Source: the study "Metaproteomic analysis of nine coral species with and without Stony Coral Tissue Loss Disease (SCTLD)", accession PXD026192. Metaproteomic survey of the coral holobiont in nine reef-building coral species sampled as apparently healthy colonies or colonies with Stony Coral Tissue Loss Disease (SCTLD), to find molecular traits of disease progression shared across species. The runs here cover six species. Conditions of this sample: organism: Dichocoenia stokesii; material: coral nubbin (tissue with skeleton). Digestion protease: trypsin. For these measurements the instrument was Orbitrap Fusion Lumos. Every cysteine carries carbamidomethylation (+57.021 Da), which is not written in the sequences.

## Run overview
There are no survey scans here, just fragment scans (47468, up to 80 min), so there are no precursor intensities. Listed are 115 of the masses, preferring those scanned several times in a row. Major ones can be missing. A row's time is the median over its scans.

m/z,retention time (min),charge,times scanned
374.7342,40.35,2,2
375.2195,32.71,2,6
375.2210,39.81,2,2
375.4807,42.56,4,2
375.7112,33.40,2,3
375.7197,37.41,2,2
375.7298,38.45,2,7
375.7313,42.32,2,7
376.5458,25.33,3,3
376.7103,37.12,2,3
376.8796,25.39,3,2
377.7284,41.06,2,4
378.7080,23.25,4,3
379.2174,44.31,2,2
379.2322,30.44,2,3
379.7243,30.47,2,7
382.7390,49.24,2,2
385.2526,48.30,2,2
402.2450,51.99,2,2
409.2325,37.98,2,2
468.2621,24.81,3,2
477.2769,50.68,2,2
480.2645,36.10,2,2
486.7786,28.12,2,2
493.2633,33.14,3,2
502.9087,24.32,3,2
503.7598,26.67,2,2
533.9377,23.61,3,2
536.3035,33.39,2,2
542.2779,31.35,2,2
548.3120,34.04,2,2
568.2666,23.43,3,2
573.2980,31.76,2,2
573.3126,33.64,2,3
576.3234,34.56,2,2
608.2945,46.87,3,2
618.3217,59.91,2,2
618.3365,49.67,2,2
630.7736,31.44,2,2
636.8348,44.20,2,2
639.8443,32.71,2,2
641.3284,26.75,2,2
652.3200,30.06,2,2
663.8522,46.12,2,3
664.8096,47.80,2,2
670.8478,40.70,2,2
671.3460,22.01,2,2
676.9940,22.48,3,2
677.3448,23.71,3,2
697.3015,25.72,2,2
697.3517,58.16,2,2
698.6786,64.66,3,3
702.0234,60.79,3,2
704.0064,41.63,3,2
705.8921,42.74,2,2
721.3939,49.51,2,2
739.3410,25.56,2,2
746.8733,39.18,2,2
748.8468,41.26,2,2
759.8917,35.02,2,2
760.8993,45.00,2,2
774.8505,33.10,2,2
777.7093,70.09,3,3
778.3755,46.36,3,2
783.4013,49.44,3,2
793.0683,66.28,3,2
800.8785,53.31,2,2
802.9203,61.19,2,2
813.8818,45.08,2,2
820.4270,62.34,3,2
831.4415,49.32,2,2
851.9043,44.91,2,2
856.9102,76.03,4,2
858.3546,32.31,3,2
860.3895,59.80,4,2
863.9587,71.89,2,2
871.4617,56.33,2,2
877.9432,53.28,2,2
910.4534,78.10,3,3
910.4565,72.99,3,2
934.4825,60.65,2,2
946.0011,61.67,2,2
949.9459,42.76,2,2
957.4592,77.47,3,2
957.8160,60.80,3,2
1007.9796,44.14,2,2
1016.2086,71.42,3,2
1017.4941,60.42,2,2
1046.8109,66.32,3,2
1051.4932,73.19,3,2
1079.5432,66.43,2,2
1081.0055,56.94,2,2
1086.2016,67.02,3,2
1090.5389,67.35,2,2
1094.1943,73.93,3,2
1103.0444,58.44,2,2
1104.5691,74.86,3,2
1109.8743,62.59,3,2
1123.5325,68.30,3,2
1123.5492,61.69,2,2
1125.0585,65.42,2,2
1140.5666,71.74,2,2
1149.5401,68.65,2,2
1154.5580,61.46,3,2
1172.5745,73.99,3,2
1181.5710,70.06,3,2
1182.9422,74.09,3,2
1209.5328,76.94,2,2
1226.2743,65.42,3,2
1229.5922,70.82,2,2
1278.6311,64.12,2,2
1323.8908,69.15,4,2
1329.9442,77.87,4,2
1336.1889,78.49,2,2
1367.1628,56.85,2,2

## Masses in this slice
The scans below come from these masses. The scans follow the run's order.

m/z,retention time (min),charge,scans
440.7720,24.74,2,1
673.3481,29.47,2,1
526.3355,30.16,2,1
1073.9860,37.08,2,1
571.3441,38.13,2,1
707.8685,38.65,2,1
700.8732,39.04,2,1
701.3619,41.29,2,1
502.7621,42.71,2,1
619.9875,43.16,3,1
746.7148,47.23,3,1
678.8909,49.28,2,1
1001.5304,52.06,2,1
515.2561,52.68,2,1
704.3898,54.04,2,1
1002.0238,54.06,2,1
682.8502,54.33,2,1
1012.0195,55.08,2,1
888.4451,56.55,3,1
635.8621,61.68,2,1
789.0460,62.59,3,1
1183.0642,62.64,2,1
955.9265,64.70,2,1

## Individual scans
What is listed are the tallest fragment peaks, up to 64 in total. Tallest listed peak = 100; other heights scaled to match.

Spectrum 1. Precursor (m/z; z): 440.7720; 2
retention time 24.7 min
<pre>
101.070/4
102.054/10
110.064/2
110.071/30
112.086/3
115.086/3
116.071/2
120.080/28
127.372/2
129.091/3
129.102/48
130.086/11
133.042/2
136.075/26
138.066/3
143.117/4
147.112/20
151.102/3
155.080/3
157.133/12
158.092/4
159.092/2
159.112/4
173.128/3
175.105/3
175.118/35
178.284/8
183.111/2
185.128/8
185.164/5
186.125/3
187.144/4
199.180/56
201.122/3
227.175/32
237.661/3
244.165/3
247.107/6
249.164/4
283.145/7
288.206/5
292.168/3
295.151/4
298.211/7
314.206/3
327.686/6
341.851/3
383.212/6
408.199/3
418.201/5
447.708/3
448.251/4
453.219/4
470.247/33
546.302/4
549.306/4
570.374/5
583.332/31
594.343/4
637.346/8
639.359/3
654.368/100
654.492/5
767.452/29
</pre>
Top candidate: ILALSAHR
Posterior probability: 0.98
Labelled peaks: 110.071 imm(H) | 112.086 imm(R-NH3) | 157.133 int. LA-CO | 158.092 y1-NH3 | 173.128 int. LS-CO | 175.118 y1 | 183.111 int. LS-H2O | 185.128 int. LA | 199.180 a2 | 201.122 int. LS | 227.175 b2 | 292.168 y5 2+ | 295.151 y2-NH3 | 298.211 b3 | 327.686 y6 2+ | 383.212 y3 | 453.219 y4-NH3 | 470.247 y4 | 583.332 y5 | 637.346 y6-NH3 | 654.368 y6 | 767.452 y7

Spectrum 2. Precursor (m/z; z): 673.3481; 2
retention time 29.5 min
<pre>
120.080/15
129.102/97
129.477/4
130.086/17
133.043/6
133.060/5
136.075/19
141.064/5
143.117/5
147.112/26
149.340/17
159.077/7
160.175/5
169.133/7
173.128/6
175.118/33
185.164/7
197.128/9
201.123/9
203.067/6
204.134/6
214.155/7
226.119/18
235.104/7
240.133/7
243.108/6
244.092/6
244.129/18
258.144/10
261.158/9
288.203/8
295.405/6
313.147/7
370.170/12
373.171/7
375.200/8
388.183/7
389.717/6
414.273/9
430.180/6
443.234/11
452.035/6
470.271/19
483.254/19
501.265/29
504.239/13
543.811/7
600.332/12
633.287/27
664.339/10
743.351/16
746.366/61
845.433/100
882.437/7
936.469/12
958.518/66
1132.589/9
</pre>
Top candidate: GSN(deam)KLVLEEAER
Posterior probability: 0.90
Labelled peaks: 175.118 y1 | 203.067 int. SN(deam) | 244.129 int. N(deam)K | 370.170 b4-H2O | 375.200 y3 | 388.183 b4 | 483.254 b5-H2O | 501.265 b5 | 504.239 y4 | 543.811 y9 2+ | 600.332 b6 | 633.287 y5 | 664.339 parent-H2O 2+ | 746.366 y6 | 845.433 y7 | 958.518 y8

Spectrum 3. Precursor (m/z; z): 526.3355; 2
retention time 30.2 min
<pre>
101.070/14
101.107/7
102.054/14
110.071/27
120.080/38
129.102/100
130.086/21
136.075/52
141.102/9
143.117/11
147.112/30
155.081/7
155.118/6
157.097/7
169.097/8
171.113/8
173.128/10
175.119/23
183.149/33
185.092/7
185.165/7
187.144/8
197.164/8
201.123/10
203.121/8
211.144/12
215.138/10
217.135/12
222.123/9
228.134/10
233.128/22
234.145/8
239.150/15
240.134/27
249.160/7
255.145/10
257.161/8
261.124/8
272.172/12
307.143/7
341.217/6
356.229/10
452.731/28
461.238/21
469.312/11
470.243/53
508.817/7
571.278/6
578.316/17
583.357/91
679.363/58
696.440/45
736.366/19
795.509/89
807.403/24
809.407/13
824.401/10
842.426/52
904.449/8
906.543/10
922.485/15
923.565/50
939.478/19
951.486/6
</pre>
Top candidate: KQVLPTIPR
Posterior probability: 0.99
Labelled peaks: 101.070 imm(Q) | 101.107 a1 | 175.119 y1 | 239.150 b2-H2O | 240.134 b2-NH3 | 255.145 y2-NH3 | 257.161 b2 | 272.172 y2 | 341.217 int. QVL | 356.229 b3 | 469.312 b4 | 583.357 y5 | 696.440 y6 | 795.509 y7 | 906.543 y8-NH3 | 923.565 y8

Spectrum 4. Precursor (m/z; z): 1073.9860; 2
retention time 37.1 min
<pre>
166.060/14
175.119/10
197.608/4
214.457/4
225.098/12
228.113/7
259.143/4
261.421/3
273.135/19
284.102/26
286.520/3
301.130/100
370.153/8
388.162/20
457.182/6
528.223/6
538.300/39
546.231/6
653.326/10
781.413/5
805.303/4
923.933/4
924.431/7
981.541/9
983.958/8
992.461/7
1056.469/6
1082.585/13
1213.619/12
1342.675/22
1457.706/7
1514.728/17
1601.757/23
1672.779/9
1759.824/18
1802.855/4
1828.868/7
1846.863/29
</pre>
Top candidate: YHSSAAGDEM(ox)TSLKDYVTR
Posterior probability: 0.99
Labelled peaks: 175.119 y1 | 225.098 int. HS | 259.143 y2-NH3 | 273.135 a2 | 301.130 b2 | 370.153 b3-H2O | 388.162 b3 | 457.182 b4-H2O | 528.223 b5-H2O | 538.300 y4 | 546.231 b5 | 653.326 y5 | 781.413 y6 | 923.933 y17 2+ | 924.431 y17 2+ isotope | 981.541 y8 | 983.958 y18-NH3 2+ | 992.461 y18 2+ | 1082.585 y9 | 1601.757 y14 | 1672.779 y15 | 1759.824 y16 | 1846.863 y17

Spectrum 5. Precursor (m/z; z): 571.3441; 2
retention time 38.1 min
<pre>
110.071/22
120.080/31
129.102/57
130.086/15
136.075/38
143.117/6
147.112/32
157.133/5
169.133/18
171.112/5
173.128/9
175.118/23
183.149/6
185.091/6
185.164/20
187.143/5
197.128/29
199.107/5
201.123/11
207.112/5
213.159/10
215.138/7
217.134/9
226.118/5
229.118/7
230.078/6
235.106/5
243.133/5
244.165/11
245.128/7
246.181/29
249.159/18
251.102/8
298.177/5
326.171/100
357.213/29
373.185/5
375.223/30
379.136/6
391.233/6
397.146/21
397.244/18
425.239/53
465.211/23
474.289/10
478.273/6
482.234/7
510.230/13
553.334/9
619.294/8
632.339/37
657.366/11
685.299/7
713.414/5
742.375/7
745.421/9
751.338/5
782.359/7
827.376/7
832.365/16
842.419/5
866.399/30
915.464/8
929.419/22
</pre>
Top candidate: no confident match

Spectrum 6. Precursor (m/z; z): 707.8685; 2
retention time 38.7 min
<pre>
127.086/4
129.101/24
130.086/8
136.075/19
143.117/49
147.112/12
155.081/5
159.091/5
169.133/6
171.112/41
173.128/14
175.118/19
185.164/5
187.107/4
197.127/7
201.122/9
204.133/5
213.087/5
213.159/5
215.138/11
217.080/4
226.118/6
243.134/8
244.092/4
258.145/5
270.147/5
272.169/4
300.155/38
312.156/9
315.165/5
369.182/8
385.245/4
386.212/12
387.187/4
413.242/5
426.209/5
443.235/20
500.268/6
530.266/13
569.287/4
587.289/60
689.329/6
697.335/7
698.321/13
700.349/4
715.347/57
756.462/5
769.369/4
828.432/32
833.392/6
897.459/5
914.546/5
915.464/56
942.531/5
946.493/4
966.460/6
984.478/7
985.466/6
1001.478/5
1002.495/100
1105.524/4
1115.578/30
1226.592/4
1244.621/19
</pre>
Top candidate: GIELSSLQGSGPGGR
Posterior probability: 0.99
Labelled peaks: 127.086 int. GP-CO | 143.117 a2 | 155.081 int. GP | 171.112 b2 | 173.128 int. LS-CO | 175.118 y1 | 201.122 int. LS | 215.138 int. IE-CO | 243.134 int. IE | 300.155 b3 | 369.182 y4-NH3 | 385.245 a4 | 386.212 y4 | 413.242 b4 | 426.209 y5-NH3 | 443.235 y5 | 500.268 b5 | 530.266 y6 | 569.287 b6-H2O | 587.289 y7 | 697.335 y8-H2O | 698.321 y8-NH3 | 715.347 y8 | 897.459 y10-H2O | 915.464 y10 | 984.478 y11-H2O | 985.466 y11-NH3 | 1002.495 y11 | 1115.578 y12 | 1244.621 y13

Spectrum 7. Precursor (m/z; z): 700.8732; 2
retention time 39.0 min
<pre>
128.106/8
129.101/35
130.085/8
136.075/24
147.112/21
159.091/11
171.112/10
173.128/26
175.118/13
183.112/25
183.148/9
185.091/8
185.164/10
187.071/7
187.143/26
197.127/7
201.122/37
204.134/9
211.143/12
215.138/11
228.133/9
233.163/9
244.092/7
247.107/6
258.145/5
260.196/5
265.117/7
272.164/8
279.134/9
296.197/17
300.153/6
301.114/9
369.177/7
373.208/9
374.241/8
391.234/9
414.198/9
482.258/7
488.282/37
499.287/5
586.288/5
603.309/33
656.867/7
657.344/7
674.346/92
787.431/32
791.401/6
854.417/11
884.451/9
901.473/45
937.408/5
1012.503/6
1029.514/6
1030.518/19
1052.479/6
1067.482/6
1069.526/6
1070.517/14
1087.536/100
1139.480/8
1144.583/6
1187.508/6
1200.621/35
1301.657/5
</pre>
Top candidate: VTLGENIADNGGLK
Posterior probability: 0.99
Labelled peaks: 129.101 y1-H2O | 130.085 y1-NH3 | 147.112 y1 | 171.112 int. LG | 173.128 a2 | 183.112 b2-H2O | 187.071 int. GE | 187.143 int. TL-CO | 197.127 int. TL-H2O | 201.122 b2 | 215.138 int. TL | 228.133 int. NI | 244.092 int. EN | 260.196 y2 | 296.197 b3-H2O | 300.153 int. LGE | 301.114 int. GEN | 374.241 y4 | 414.198 int. LGEN | 482.258 b5-H2O | 488.282 y5 | 586.288 y6-NH3 | 603.309 y6 | 674.346 y7 | 787.431 y8 | 884.451 y9-NH3 | 901.473 y9 | 1012.503 y10-H2O | 1030.518 y10 | 1069.526 y11-H2O | 1070.517 y11-NH3 | 1087.536 y11 | 1200.621 y12 | 1301.657 y13

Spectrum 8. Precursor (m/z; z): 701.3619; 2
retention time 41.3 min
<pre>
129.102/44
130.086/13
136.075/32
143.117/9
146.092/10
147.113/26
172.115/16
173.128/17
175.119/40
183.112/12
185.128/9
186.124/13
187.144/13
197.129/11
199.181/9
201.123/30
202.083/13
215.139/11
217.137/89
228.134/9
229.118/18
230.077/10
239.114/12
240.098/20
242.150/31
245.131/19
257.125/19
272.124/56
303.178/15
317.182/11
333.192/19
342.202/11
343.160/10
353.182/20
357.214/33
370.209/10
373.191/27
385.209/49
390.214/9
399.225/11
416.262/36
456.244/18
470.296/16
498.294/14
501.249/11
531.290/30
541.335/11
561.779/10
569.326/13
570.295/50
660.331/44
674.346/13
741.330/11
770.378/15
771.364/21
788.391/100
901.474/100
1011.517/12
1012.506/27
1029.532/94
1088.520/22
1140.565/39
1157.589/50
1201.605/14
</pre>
Top candidate: no reliable match

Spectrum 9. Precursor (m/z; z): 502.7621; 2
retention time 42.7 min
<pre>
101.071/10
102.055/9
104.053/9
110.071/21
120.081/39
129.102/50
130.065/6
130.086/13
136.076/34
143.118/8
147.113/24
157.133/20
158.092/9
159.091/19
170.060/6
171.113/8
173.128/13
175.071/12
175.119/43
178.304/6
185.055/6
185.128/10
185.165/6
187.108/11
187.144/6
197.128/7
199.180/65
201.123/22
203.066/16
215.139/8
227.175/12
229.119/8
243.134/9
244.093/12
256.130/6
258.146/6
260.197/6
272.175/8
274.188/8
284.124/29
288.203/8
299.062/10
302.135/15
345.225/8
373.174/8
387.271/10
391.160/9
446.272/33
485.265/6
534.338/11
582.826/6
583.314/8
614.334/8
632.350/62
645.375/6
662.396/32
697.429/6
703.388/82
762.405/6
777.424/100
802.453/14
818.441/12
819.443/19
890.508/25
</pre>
Top candidate: DSVAWTLGR
Posterior probability: 0.95
Labelled peaks: 158.092 y1-NH3 | 159.091 imm(W) | 175.071 a2 | 175.119 y1 | 185.055 b2-H2O | 203.066 b2 | 258.146 int. SVA | 284.124 b3-H2O | 302.135 b3 | 345.225 y3 | 373.174 b4 | 446.272 y4 | 632.350 y5 | 703.388 y6 | 802.453 y7

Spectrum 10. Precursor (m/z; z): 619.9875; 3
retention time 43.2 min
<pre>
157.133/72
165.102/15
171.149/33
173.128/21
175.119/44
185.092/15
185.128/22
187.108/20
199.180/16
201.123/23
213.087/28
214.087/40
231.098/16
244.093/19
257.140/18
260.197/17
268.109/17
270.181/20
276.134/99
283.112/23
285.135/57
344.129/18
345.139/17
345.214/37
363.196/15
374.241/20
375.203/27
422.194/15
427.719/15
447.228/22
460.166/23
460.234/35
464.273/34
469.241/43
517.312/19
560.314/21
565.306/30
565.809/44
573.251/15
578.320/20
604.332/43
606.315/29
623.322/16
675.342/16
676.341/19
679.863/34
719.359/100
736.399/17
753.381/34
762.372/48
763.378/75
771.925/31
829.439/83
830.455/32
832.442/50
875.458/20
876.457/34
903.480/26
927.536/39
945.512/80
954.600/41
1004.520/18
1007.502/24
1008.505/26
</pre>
Top candidate: ALFHHFTTAIDTENIK
Posterior probability: 0.99
Labelled peaks: 157.133 a2 | 185.128 b2 | 260.197 y2 | 345.139 int. TEN | 374.241 y3 | 422.194 int. FHH | 427.719 b7 2+ | 460.166 int. DTEN | 469.241 b8-H2O 2+ | 578.320 a5 | 604.332 y5 | 606.315 b5 | 719.359 y6 | 753.381 b6 | 832.442 y7 | 903.480 y8 | 1004.520 y9 | 1008.505 b9-H2O

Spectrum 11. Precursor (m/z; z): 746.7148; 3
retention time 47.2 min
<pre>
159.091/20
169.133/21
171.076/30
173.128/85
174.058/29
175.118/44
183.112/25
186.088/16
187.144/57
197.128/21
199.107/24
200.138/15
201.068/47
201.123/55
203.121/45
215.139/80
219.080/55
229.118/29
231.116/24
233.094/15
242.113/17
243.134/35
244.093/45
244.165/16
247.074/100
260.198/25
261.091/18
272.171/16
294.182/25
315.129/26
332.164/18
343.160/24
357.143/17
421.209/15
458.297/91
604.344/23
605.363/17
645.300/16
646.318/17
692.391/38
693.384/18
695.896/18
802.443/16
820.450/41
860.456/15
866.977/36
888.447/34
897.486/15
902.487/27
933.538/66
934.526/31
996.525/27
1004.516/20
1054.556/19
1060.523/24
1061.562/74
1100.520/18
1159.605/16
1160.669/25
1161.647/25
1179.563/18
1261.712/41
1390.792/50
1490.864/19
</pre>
Top candidate: MDSTANEVE(me)SVKIQSFPTLK
Posterior probability: 0.65
Alternative assignments: MDSTANEVESVK(me)IQSFPTLK [0.20]
Positional isomers that this scan does not fully resolve.
Labelled peaks for the first candidate: 219.080 a2 | 247.074 b2 | 260.198 y2 | 294.182 y5-H2O 2+ | 315.129 int. ANE | 343.160 int. NEV | 458.297 y4 | 605.363 y5 | 692.391 y6 | 695.896 y12 2+ | 802.443 y7-H2O | 820.450 y7 | 866.977 y15 2+ | 902.487 y16 2+ | 933.538 y8 | 996.525 y18 2+ | 1390.792 y12

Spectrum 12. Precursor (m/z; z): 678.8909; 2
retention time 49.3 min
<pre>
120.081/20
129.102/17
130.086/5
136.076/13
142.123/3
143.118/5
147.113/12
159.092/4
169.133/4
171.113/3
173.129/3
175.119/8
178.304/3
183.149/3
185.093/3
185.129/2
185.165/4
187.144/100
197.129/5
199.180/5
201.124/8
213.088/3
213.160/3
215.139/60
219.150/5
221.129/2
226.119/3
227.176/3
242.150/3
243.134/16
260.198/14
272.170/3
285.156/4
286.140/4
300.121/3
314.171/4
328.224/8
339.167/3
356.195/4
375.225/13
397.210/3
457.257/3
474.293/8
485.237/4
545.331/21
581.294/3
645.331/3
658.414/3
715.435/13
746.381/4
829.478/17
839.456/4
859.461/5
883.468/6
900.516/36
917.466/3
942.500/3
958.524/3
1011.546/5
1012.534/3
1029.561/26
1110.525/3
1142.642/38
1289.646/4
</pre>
Top candidate: TILEANGIAVDLK
Posterior probability: 0.99
Labelled peaks: 129.102 y1-H2O | 130.086 y1-NH3 | 143.118 int. GI-CO | 147.113 y1 | 171.113 int. GI | 185.129 int. IA | 187.144 a2 | 197.129 b2-H2O | 199.180 int. IL-CO | 215.139 b2 | 227.176 int. IL | 242.150 int. GIA | 243.134 int. LE | 260.198 y2 | 285.156 int. NGI | 286.140 int. AVD | 314.171 int. LEA | 328.224 b3 | 356.195 int. ANGI | 375.225 y3 | 474.293 y4 | 545.331 y5 | 658.414 y6 | 715.435 y7 | 829.478 y8 | 900.516 y9 | 1011.546 y10-H2O | 1012.534 y10-NH3 | 1029.561 y10 | 1142.642 y11

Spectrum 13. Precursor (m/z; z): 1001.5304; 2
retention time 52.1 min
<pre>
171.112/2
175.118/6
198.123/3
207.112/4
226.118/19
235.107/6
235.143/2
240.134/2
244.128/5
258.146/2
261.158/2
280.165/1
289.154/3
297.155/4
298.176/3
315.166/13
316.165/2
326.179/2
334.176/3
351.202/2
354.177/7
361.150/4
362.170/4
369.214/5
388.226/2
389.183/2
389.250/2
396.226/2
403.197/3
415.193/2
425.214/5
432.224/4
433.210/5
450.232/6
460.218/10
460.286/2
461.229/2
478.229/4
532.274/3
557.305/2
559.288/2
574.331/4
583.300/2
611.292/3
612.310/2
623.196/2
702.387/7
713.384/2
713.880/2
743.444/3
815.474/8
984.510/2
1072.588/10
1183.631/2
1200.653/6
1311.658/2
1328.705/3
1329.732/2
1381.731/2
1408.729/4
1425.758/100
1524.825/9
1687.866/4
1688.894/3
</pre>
Top candidate: GSVAYVPQQAWIQNATLR
Posterior probability: 0.99
Labelled peaks: 171.112 int. VA | 175.118 y1 | 207.112 int. AY-CO | 226.118 b3-H2O | 235.107 int. AY | 240.134 int. SVA-H2O | 244.128 b3 | 258.146 int. SVA | 297.155 b4-H2O | 315.166 b4 | 334.176 int. VAY | 354.177 int. PQQ | 389.250 y3 | 415.193 int. QNAT | 425.214 int. PQQA | 450.232 a5 | 460.218 b5-H2O | 460.286 y4 | 478.229 b5 | 557.305 y5-NH3 | 559.288 b6-H2O | 574.331 y5 | 611.292 int. PQQAW | 702.387 y6 | 713.384 y12 2+ | 713.880 y12 2+ isotope | 815.474 y7 | 1072.588 y9 | 1183.631 y10-NH3 | 1200.653 y10 | 1328.705 y11 | 1408.729 y12-NH3 | 1425.758 y12 | 1524.825 y13

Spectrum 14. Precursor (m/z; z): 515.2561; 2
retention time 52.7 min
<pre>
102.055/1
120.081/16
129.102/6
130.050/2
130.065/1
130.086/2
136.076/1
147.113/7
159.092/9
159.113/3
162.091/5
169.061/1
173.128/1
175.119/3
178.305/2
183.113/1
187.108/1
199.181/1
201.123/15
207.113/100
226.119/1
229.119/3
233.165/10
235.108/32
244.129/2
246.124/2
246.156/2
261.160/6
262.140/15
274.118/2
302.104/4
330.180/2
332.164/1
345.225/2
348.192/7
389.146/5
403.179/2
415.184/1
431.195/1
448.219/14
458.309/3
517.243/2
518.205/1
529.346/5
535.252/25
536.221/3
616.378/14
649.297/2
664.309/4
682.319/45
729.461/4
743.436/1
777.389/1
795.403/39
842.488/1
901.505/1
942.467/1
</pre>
Top candidate: SFIFSWN(deam)K
Posterior probability: 0.98
Labelled peaks: 120.081 imm(F) | 129.102 y1-H2O | 130.086 y1-NH3 | 147.113 y1 | 159.092 imm(W) | 207.113 a2 | 233.165 int. FI-CO | 235.108 b2 | 244.129 y2-H2O | 246.124 int. SW-CO | 261.160 int. FI | 262.140 y2 | 274.118 int. SW | 330.180 b3-H2O | 348.192 b3 | 389.146 int. SWN(deam) | 431.195 y3-NH3 | 448.219 y3 | 517.243 y4-H2O | 535.252 y4 | 664.309 y5-H2O | 682.319 y5 | 777.389 y6-H2O | 795.403 y6 | 942.467 y7

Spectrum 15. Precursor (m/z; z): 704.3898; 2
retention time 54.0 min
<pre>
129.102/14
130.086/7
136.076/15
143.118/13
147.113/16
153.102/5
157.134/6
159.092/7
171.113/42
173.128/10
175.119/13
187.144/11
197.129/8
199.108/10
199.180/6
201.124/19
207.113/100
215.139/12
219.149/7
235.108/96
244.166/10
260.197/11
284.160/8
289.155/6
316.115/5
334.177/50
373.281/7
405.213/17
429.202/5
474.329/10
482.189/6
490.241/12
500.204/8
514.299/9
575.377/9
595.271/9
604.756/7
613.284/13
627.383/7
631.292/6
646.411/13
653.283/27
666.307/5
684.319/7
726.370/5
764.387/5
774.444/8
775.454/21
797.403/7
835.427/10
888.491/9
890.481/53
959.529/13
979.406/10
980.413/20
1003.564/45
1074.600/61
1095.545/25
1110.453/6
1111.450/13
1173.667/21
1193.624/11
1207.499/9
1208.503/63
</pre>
Top candidate: LTSFANFLAQAPK
Posterior probability: 0.90
Labelled peaks: 129.102 y1-H2O | 130.086 y1-NH3 | 147.113 y1 | 187.144 a2 | 197.129 b2-H2O | 215.139 b2 | 244.166 y2 | 284.160 b3-H2O | 514.299 y5 | 627.383 y6 | 774.444 y7 | 888.491 y8 | 959.529 y9 | 1193.624 y11

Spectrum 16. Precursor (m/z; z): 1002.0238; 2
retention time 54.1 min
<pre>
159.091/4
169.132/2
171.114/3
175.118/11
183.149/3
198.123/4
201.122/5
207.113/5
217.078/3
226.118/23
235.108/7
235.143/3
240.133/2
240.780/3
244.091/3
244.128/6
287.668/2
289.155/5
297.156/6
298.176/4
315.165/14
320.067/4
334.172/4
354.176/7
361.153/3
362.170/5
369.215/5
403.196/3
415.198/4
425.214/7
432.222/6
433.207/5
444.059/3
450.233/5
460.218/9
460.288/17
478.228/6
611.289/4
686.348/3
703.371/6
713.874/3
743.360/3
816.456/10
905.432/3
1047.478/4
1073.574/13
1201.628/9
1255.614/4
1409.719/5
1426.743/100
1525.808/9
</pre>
Relative to scan 13, this peptide measures about 0.99 Da heavier. The peaks in common include that scan's b3, b4, b5, y1 and y4. Moved by the same mass: that scan's y6 to 703.371, y7 to 816.456, y9 to 1073.574, y10 to 1201.628, y12 to 1426.743.
Top candidate: GSVAYVPQQAWIQN(deam)ATLR
Posterior probability: 0.95
Labelled peaks: 159.091 imm(W) | 171.114 int. VA | 175.118 y1 | 207.113 int. AY-CO | 226.118 b3-H2O | 235.108 int. AY | 244.091 int. QN(deam) | 244.128 b3 | 297.156 b4-H2O | 315.165 b4 | 334.172 int. VAY | 354.176 int. PQQ | 425.214 int. PQQA | 450.233 a5 | 460.218 b5-H2O | 460.288 y4 | 478.228 b5 | 611.289 int. PQQAW | 686.348 y6-NH3 | 703.371 y6 | 713.874 y12 2+ | 816.456 y7 | 1073.574 y9 | 1201.628 y10 | 1409.719 y12-NH3 | 1426.743 y12 | 1525.808 y13

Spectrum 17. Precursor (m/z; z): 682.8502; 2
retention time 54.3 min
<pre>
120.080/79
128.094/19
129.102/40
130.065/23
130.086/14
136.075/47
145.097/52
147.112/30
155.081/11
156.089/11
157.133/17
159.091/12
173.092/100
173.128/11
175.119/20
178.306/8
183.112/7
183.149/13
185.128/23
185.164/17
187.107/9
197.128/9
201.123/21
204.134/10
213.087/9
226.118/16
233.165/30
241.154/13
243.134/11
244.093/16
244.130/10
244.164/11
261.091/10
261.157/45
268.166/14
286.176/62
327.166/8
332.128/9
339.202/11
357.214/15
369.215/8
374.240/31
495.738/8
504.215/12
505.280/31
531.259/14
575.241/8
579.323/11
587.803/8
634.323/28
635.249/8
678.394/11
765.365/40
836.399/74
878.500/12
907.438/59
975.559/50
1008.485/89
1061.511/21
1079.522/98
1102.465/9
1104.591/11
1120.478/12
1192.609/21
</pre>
Top candidate: TAIATAAMEMLGGK
Posterior probability: 0.99
Labelled peaks: 129.102 y1-H2O | 130.086 y1-NH3 | 145.097 a2 | 147.112 y1 | 155.081 b2-H2O | 157.133 int. AI-CO | 173.092 b2 | 185.128 int. AI | 187.107 y2-NH3 | 204.134 y2 | 244.130 y3-NH3 | 261.091 int. ME | 261.157 y3 | 268.166 b3-H2O | 286.176 b3 | 332.128 int. AME | 339.202 b4-H2O | 357.214 b4 | 374.240 y4 | 495.738 y10-H2O 2+ | 505.280 y5 | 531.259 y11-H2O 2+ | 587.803 y12-H2O 2+ | 634.323 y6 | 765.365 y7 | 836.399 y8 | 907.438 y9 | 1008.485 y10 | 1061.511 y11-H2O | 1079.522 y11 | 1192.609 y12

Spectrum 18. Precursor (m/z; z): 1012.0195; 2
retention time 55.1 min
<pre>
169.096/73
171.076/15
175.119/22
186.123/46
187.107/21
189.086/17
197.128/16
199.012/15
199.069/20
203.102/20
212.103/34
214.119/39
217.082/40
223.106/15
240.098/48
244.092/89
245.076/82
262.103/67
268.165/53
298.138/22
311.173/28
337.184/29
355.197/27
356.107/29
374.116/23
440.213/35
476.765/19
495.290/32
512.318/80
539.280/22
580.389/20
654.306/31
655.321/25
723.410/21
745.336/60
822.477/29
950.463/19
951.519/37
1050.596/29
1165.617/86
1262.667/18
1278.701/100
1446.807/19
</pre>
Top candidate: KGVNLPNVEVDLPAVSEQD
Posterior probability: 0.99
Labelled peaks: 169.096 b2-NH3 | 186.123 b2 | 187.107 int. VS | 189.086 int. SE-CO | 199.069 int. SE-H2O | 212.103 int. PN | 214.119 int. VN | 217.082 int. SE | 244.092 y2-H2O | 245.076 y2-NH3 | 262.103 y2 | 268.165 b3-NH3 | 311.173 int. PNV | 355.197 int. PAVS | 374.116 y3-NH3 | 440.213 int. PNVE | 495.290 b5-NH3 | 512.318 b5 | 539.280 int. PNVEV | 654.306 int. PNVEVD | 723.410 b7 | 745.336 y7 | 822.477 b8 | 951.519 b9 | 1050.596 b10 | 1165.617 b11 | 1278.701 b12 | 1446.807 b14

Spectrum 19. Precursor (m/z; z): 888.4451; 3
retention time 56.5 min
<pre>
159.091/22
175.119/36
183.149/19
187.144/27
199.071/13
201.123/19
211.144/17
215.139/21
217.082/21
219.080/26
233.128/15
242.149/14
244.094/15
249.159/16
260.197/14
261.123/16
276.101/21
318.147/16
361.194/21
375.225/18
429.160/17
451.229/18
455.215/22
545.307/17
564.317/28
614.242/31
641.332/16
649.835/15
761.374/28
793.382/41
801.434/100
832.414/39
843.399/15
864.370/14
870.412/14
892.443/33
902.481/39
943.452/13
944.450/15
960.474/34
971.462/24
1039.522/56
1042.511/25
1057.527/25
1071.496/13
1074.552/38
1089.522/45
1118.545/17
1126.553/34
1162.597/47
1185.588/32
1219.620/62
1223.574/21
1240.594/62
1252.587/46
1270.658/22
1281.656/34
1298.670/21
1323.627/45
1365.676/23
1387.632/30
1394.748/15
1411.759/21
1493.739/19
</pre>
Top candidate: TLTQDRDNIQLLYEQATDEIQR
Posterior probability: 0.99
Labelled peaks: 175.119 y1 | 187.144 a2 | 215.139 b2 | 545.307 y4 | 641.332 b11-NH3 2+ | 649.835 b11 2+ | 761.374 y6 | 832.414 y7 | 943.452 y8-NH3 | 944.450 b8 | 960.474 y8 | 1039.522 b9-H2O | 1057.527 b9 | 1071.496 y9-H2O | 1089.522 y9 | 1185.588 b10 | 1252.587 y10 | 1281.656 y21 2+ | 1298.670 b11 | 1365.676 y11 | 1394.748 b12-NH3 | 1411.759 b12

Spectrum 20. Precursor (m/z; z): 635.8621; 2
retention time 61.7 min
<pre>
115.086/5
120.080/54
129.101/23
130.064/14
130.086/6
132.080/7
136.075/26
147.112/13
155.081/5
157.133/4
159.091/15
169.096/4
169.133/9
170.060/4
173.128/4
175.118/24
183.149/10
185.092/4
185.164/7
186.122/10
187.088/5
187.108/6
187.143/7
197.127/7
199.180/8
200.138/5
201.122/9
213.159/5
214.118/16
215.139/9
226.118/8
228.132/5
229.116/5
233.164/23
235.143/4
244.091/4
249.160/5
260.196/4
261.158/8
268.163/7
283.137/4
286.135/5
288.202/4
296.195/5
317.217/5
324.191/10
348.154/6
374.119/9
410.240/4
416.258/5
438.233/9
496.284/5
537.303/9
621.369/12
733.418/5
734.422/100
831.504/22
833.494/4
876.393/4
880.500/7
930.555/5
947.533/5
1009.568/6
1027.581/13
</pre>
Top candidate: (pyro)-QLVNVPSYIVR
Posterior probability: 0.90
Labelled peaks: 136.075 imm(Y) | 175.118 y1 | 197.127 a2 | 296.195 a3 | 324.191 b3 | 348.154 int. PSY | 410.240 a4 | 438.233 b4 | 537.303 b5 | 734.422 y6 | 833.494 y7 | 947.533 y8

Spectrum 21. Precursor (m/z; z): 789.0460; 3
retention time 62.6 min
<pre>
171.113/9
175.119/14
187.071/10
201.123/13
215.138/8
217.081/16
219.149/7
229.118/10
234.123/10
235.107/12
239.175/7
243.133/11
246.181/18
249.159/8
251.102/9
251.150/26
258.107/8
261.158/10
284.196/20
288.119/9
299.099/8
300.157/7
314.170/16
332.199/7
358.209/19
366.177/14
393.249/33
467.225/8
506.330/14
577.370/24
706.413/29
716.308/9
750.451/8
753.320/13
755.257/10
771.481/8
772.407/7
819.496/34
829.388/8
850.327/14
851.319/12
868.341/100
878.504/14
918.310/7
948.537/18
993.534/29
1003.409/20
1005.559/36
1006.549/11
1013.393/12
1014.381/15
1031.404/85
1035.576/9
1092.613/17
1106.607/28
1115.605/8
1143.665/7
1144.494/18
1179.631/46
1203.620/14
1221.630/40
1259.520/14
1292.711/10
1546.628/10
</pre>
Top candidate: LHDTNGDN(deam)YLDTGELEALFVK
Posterior probability: 0.75
Alternative assignments: LHDTN(deam)GDNYLDTGELEALFVK [0.20]
Positional isomers that this scan does not fully resolve.
Labelled peaks for the first candidate: 187.071 int. GE | 201.123 int. LD-CO | 215.138 int. EL-CO | 217.081 int. DT | 229.118 int. LD | 243.133 int. EL | 246.181 y2 | 251.150 b2 | 261.158 int. LF | 288.119 int. TGE | 300.157 int. GEL | 314.170 int. LEA | 332.199 int. ALF | 366.177 b3 | 393.249 y3 | 467.225 b4 | 506.330 y4 | 577.370 y5 | 706.413 y6 | 753.320 b7 | 819.496 y7 | 850.327 b8-H2O | 851.319 b8-NH3 | 868.341 b8 | 948.537 y8 | 1003.409 a9 | 1005.559 y9 | 1013.393 b9-H2O | 1014.381 b9-NH3 | 1031.404 b9 | 1106.607 y10 | 1144.494 b10 | 1203.620 y11-H2O | 1221.630 y11 | 1259.520 b11 | 1546.628 b14

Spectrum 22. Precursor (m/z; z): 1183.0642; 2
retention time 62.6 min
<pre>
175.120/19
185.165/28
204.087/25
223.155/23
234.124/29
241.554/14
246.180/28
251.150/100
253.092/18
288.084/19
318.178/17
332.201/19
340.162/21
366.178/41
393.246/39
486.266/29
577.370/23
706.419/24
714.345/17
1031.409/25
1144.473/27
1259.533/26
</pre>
Top candidate: LHDTN(deam)GDNYLDTGELEALFVK
Posterior probability: 0.75
Alternative assignments: LHDTNGDN(deam)YLDTGELEALFVK [0.10]
Positional isomers that this scan does not fully resolve.
Labelled peaks for the first candidate: 223.155 a2 | 246.180 y2 | 251.150 b2 | 253.092 int. HD | 288.084 int. N(deam)GD | 366.178 b3 | 393.246 y3 | 577.370 y5 | 706.419 y6 | 1031.409 b9 | 1144.473 b10 | 1259.533 b11

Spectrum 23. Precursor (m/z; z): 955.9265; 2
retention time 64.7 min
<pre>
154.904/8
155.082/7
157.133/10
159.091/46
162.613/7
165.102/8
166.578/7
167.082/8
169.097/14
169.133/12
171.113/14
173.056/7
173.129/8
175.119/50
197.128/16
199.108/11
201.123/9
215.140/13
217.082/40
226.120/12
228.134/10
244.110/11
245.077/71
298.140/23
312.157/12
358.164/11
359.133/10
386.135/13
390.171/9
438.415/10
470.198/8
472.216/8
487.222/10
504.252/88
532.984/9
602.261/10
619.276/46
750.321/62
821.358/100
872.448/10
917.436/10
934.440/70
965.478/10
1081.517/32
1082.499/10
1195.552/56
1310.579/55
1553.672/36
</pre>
Top candidate: DEIGWDNFLAM(ox)DANQR
Posterior probability: 0.90
Labelled peaks: 159.091 imm(W) | 171.113 int. IG | 175.119 y1 | 217.082 a2 | 244.110 int. GW | 245.077 b2 | 358.164 b3 | 359.133 int. GWD | 472.216 int. IGWD | 750.321 y6 | 821.358 y7 | 934.440 y8 | 1081.517 y9 | 1195.552 y10 | 1310.579 y11 | 1553.672 y13

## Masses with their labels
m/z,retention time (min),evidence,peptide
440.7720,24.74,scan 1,ILALSAHR
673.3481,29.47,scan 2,GSN(deam)KLVLEEAER
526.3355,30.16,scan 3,KQVLPTIPR
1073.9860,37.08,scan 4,YHSSAAGDEM(ox)TSLKDYVTR
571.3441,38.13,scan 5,unknown
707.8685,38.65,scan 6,GIELSSLQGSGPGGR
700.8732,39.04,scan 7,VTLGENIADNGGLK
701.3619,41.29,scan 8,unknown
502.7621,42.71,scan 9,DSVAWTLGR
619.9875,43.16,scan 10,ALFHHFTTAIDTENIK
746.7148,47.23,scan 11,MDSTANEVE(me)SVKIQSFPTLK (site uncertain)
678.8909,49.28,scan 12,TILEANGIAVDLK
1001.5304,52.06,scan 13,GSVAYVPQQAWIQNATLR
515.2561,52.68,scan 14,SFIFSWN(deam)K
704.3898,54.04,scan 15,LTSFANFLAQAPK
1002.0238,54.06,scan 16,GSVAYVPQQAWIQN(deam)ATLR
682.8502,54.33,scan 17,TAIATAAMEMLGGK
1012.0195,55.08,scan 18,KGVNLPNVEVDLPAVSEQD
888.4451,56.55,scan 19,TLTQDRDNIQLLYEQATDEIQR
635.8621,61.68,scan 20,(pyro)-QLVNVPSYIVR
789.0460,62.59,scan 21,LHDTNGDN(deam)YLDTGELEALFVK (site uncertain)
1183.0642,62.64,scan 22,LHDTN(deam)GDNYLDTGELEALFVK (site uncertain)
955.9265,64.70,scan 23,DEIGWDNFLAM(ox)DANQR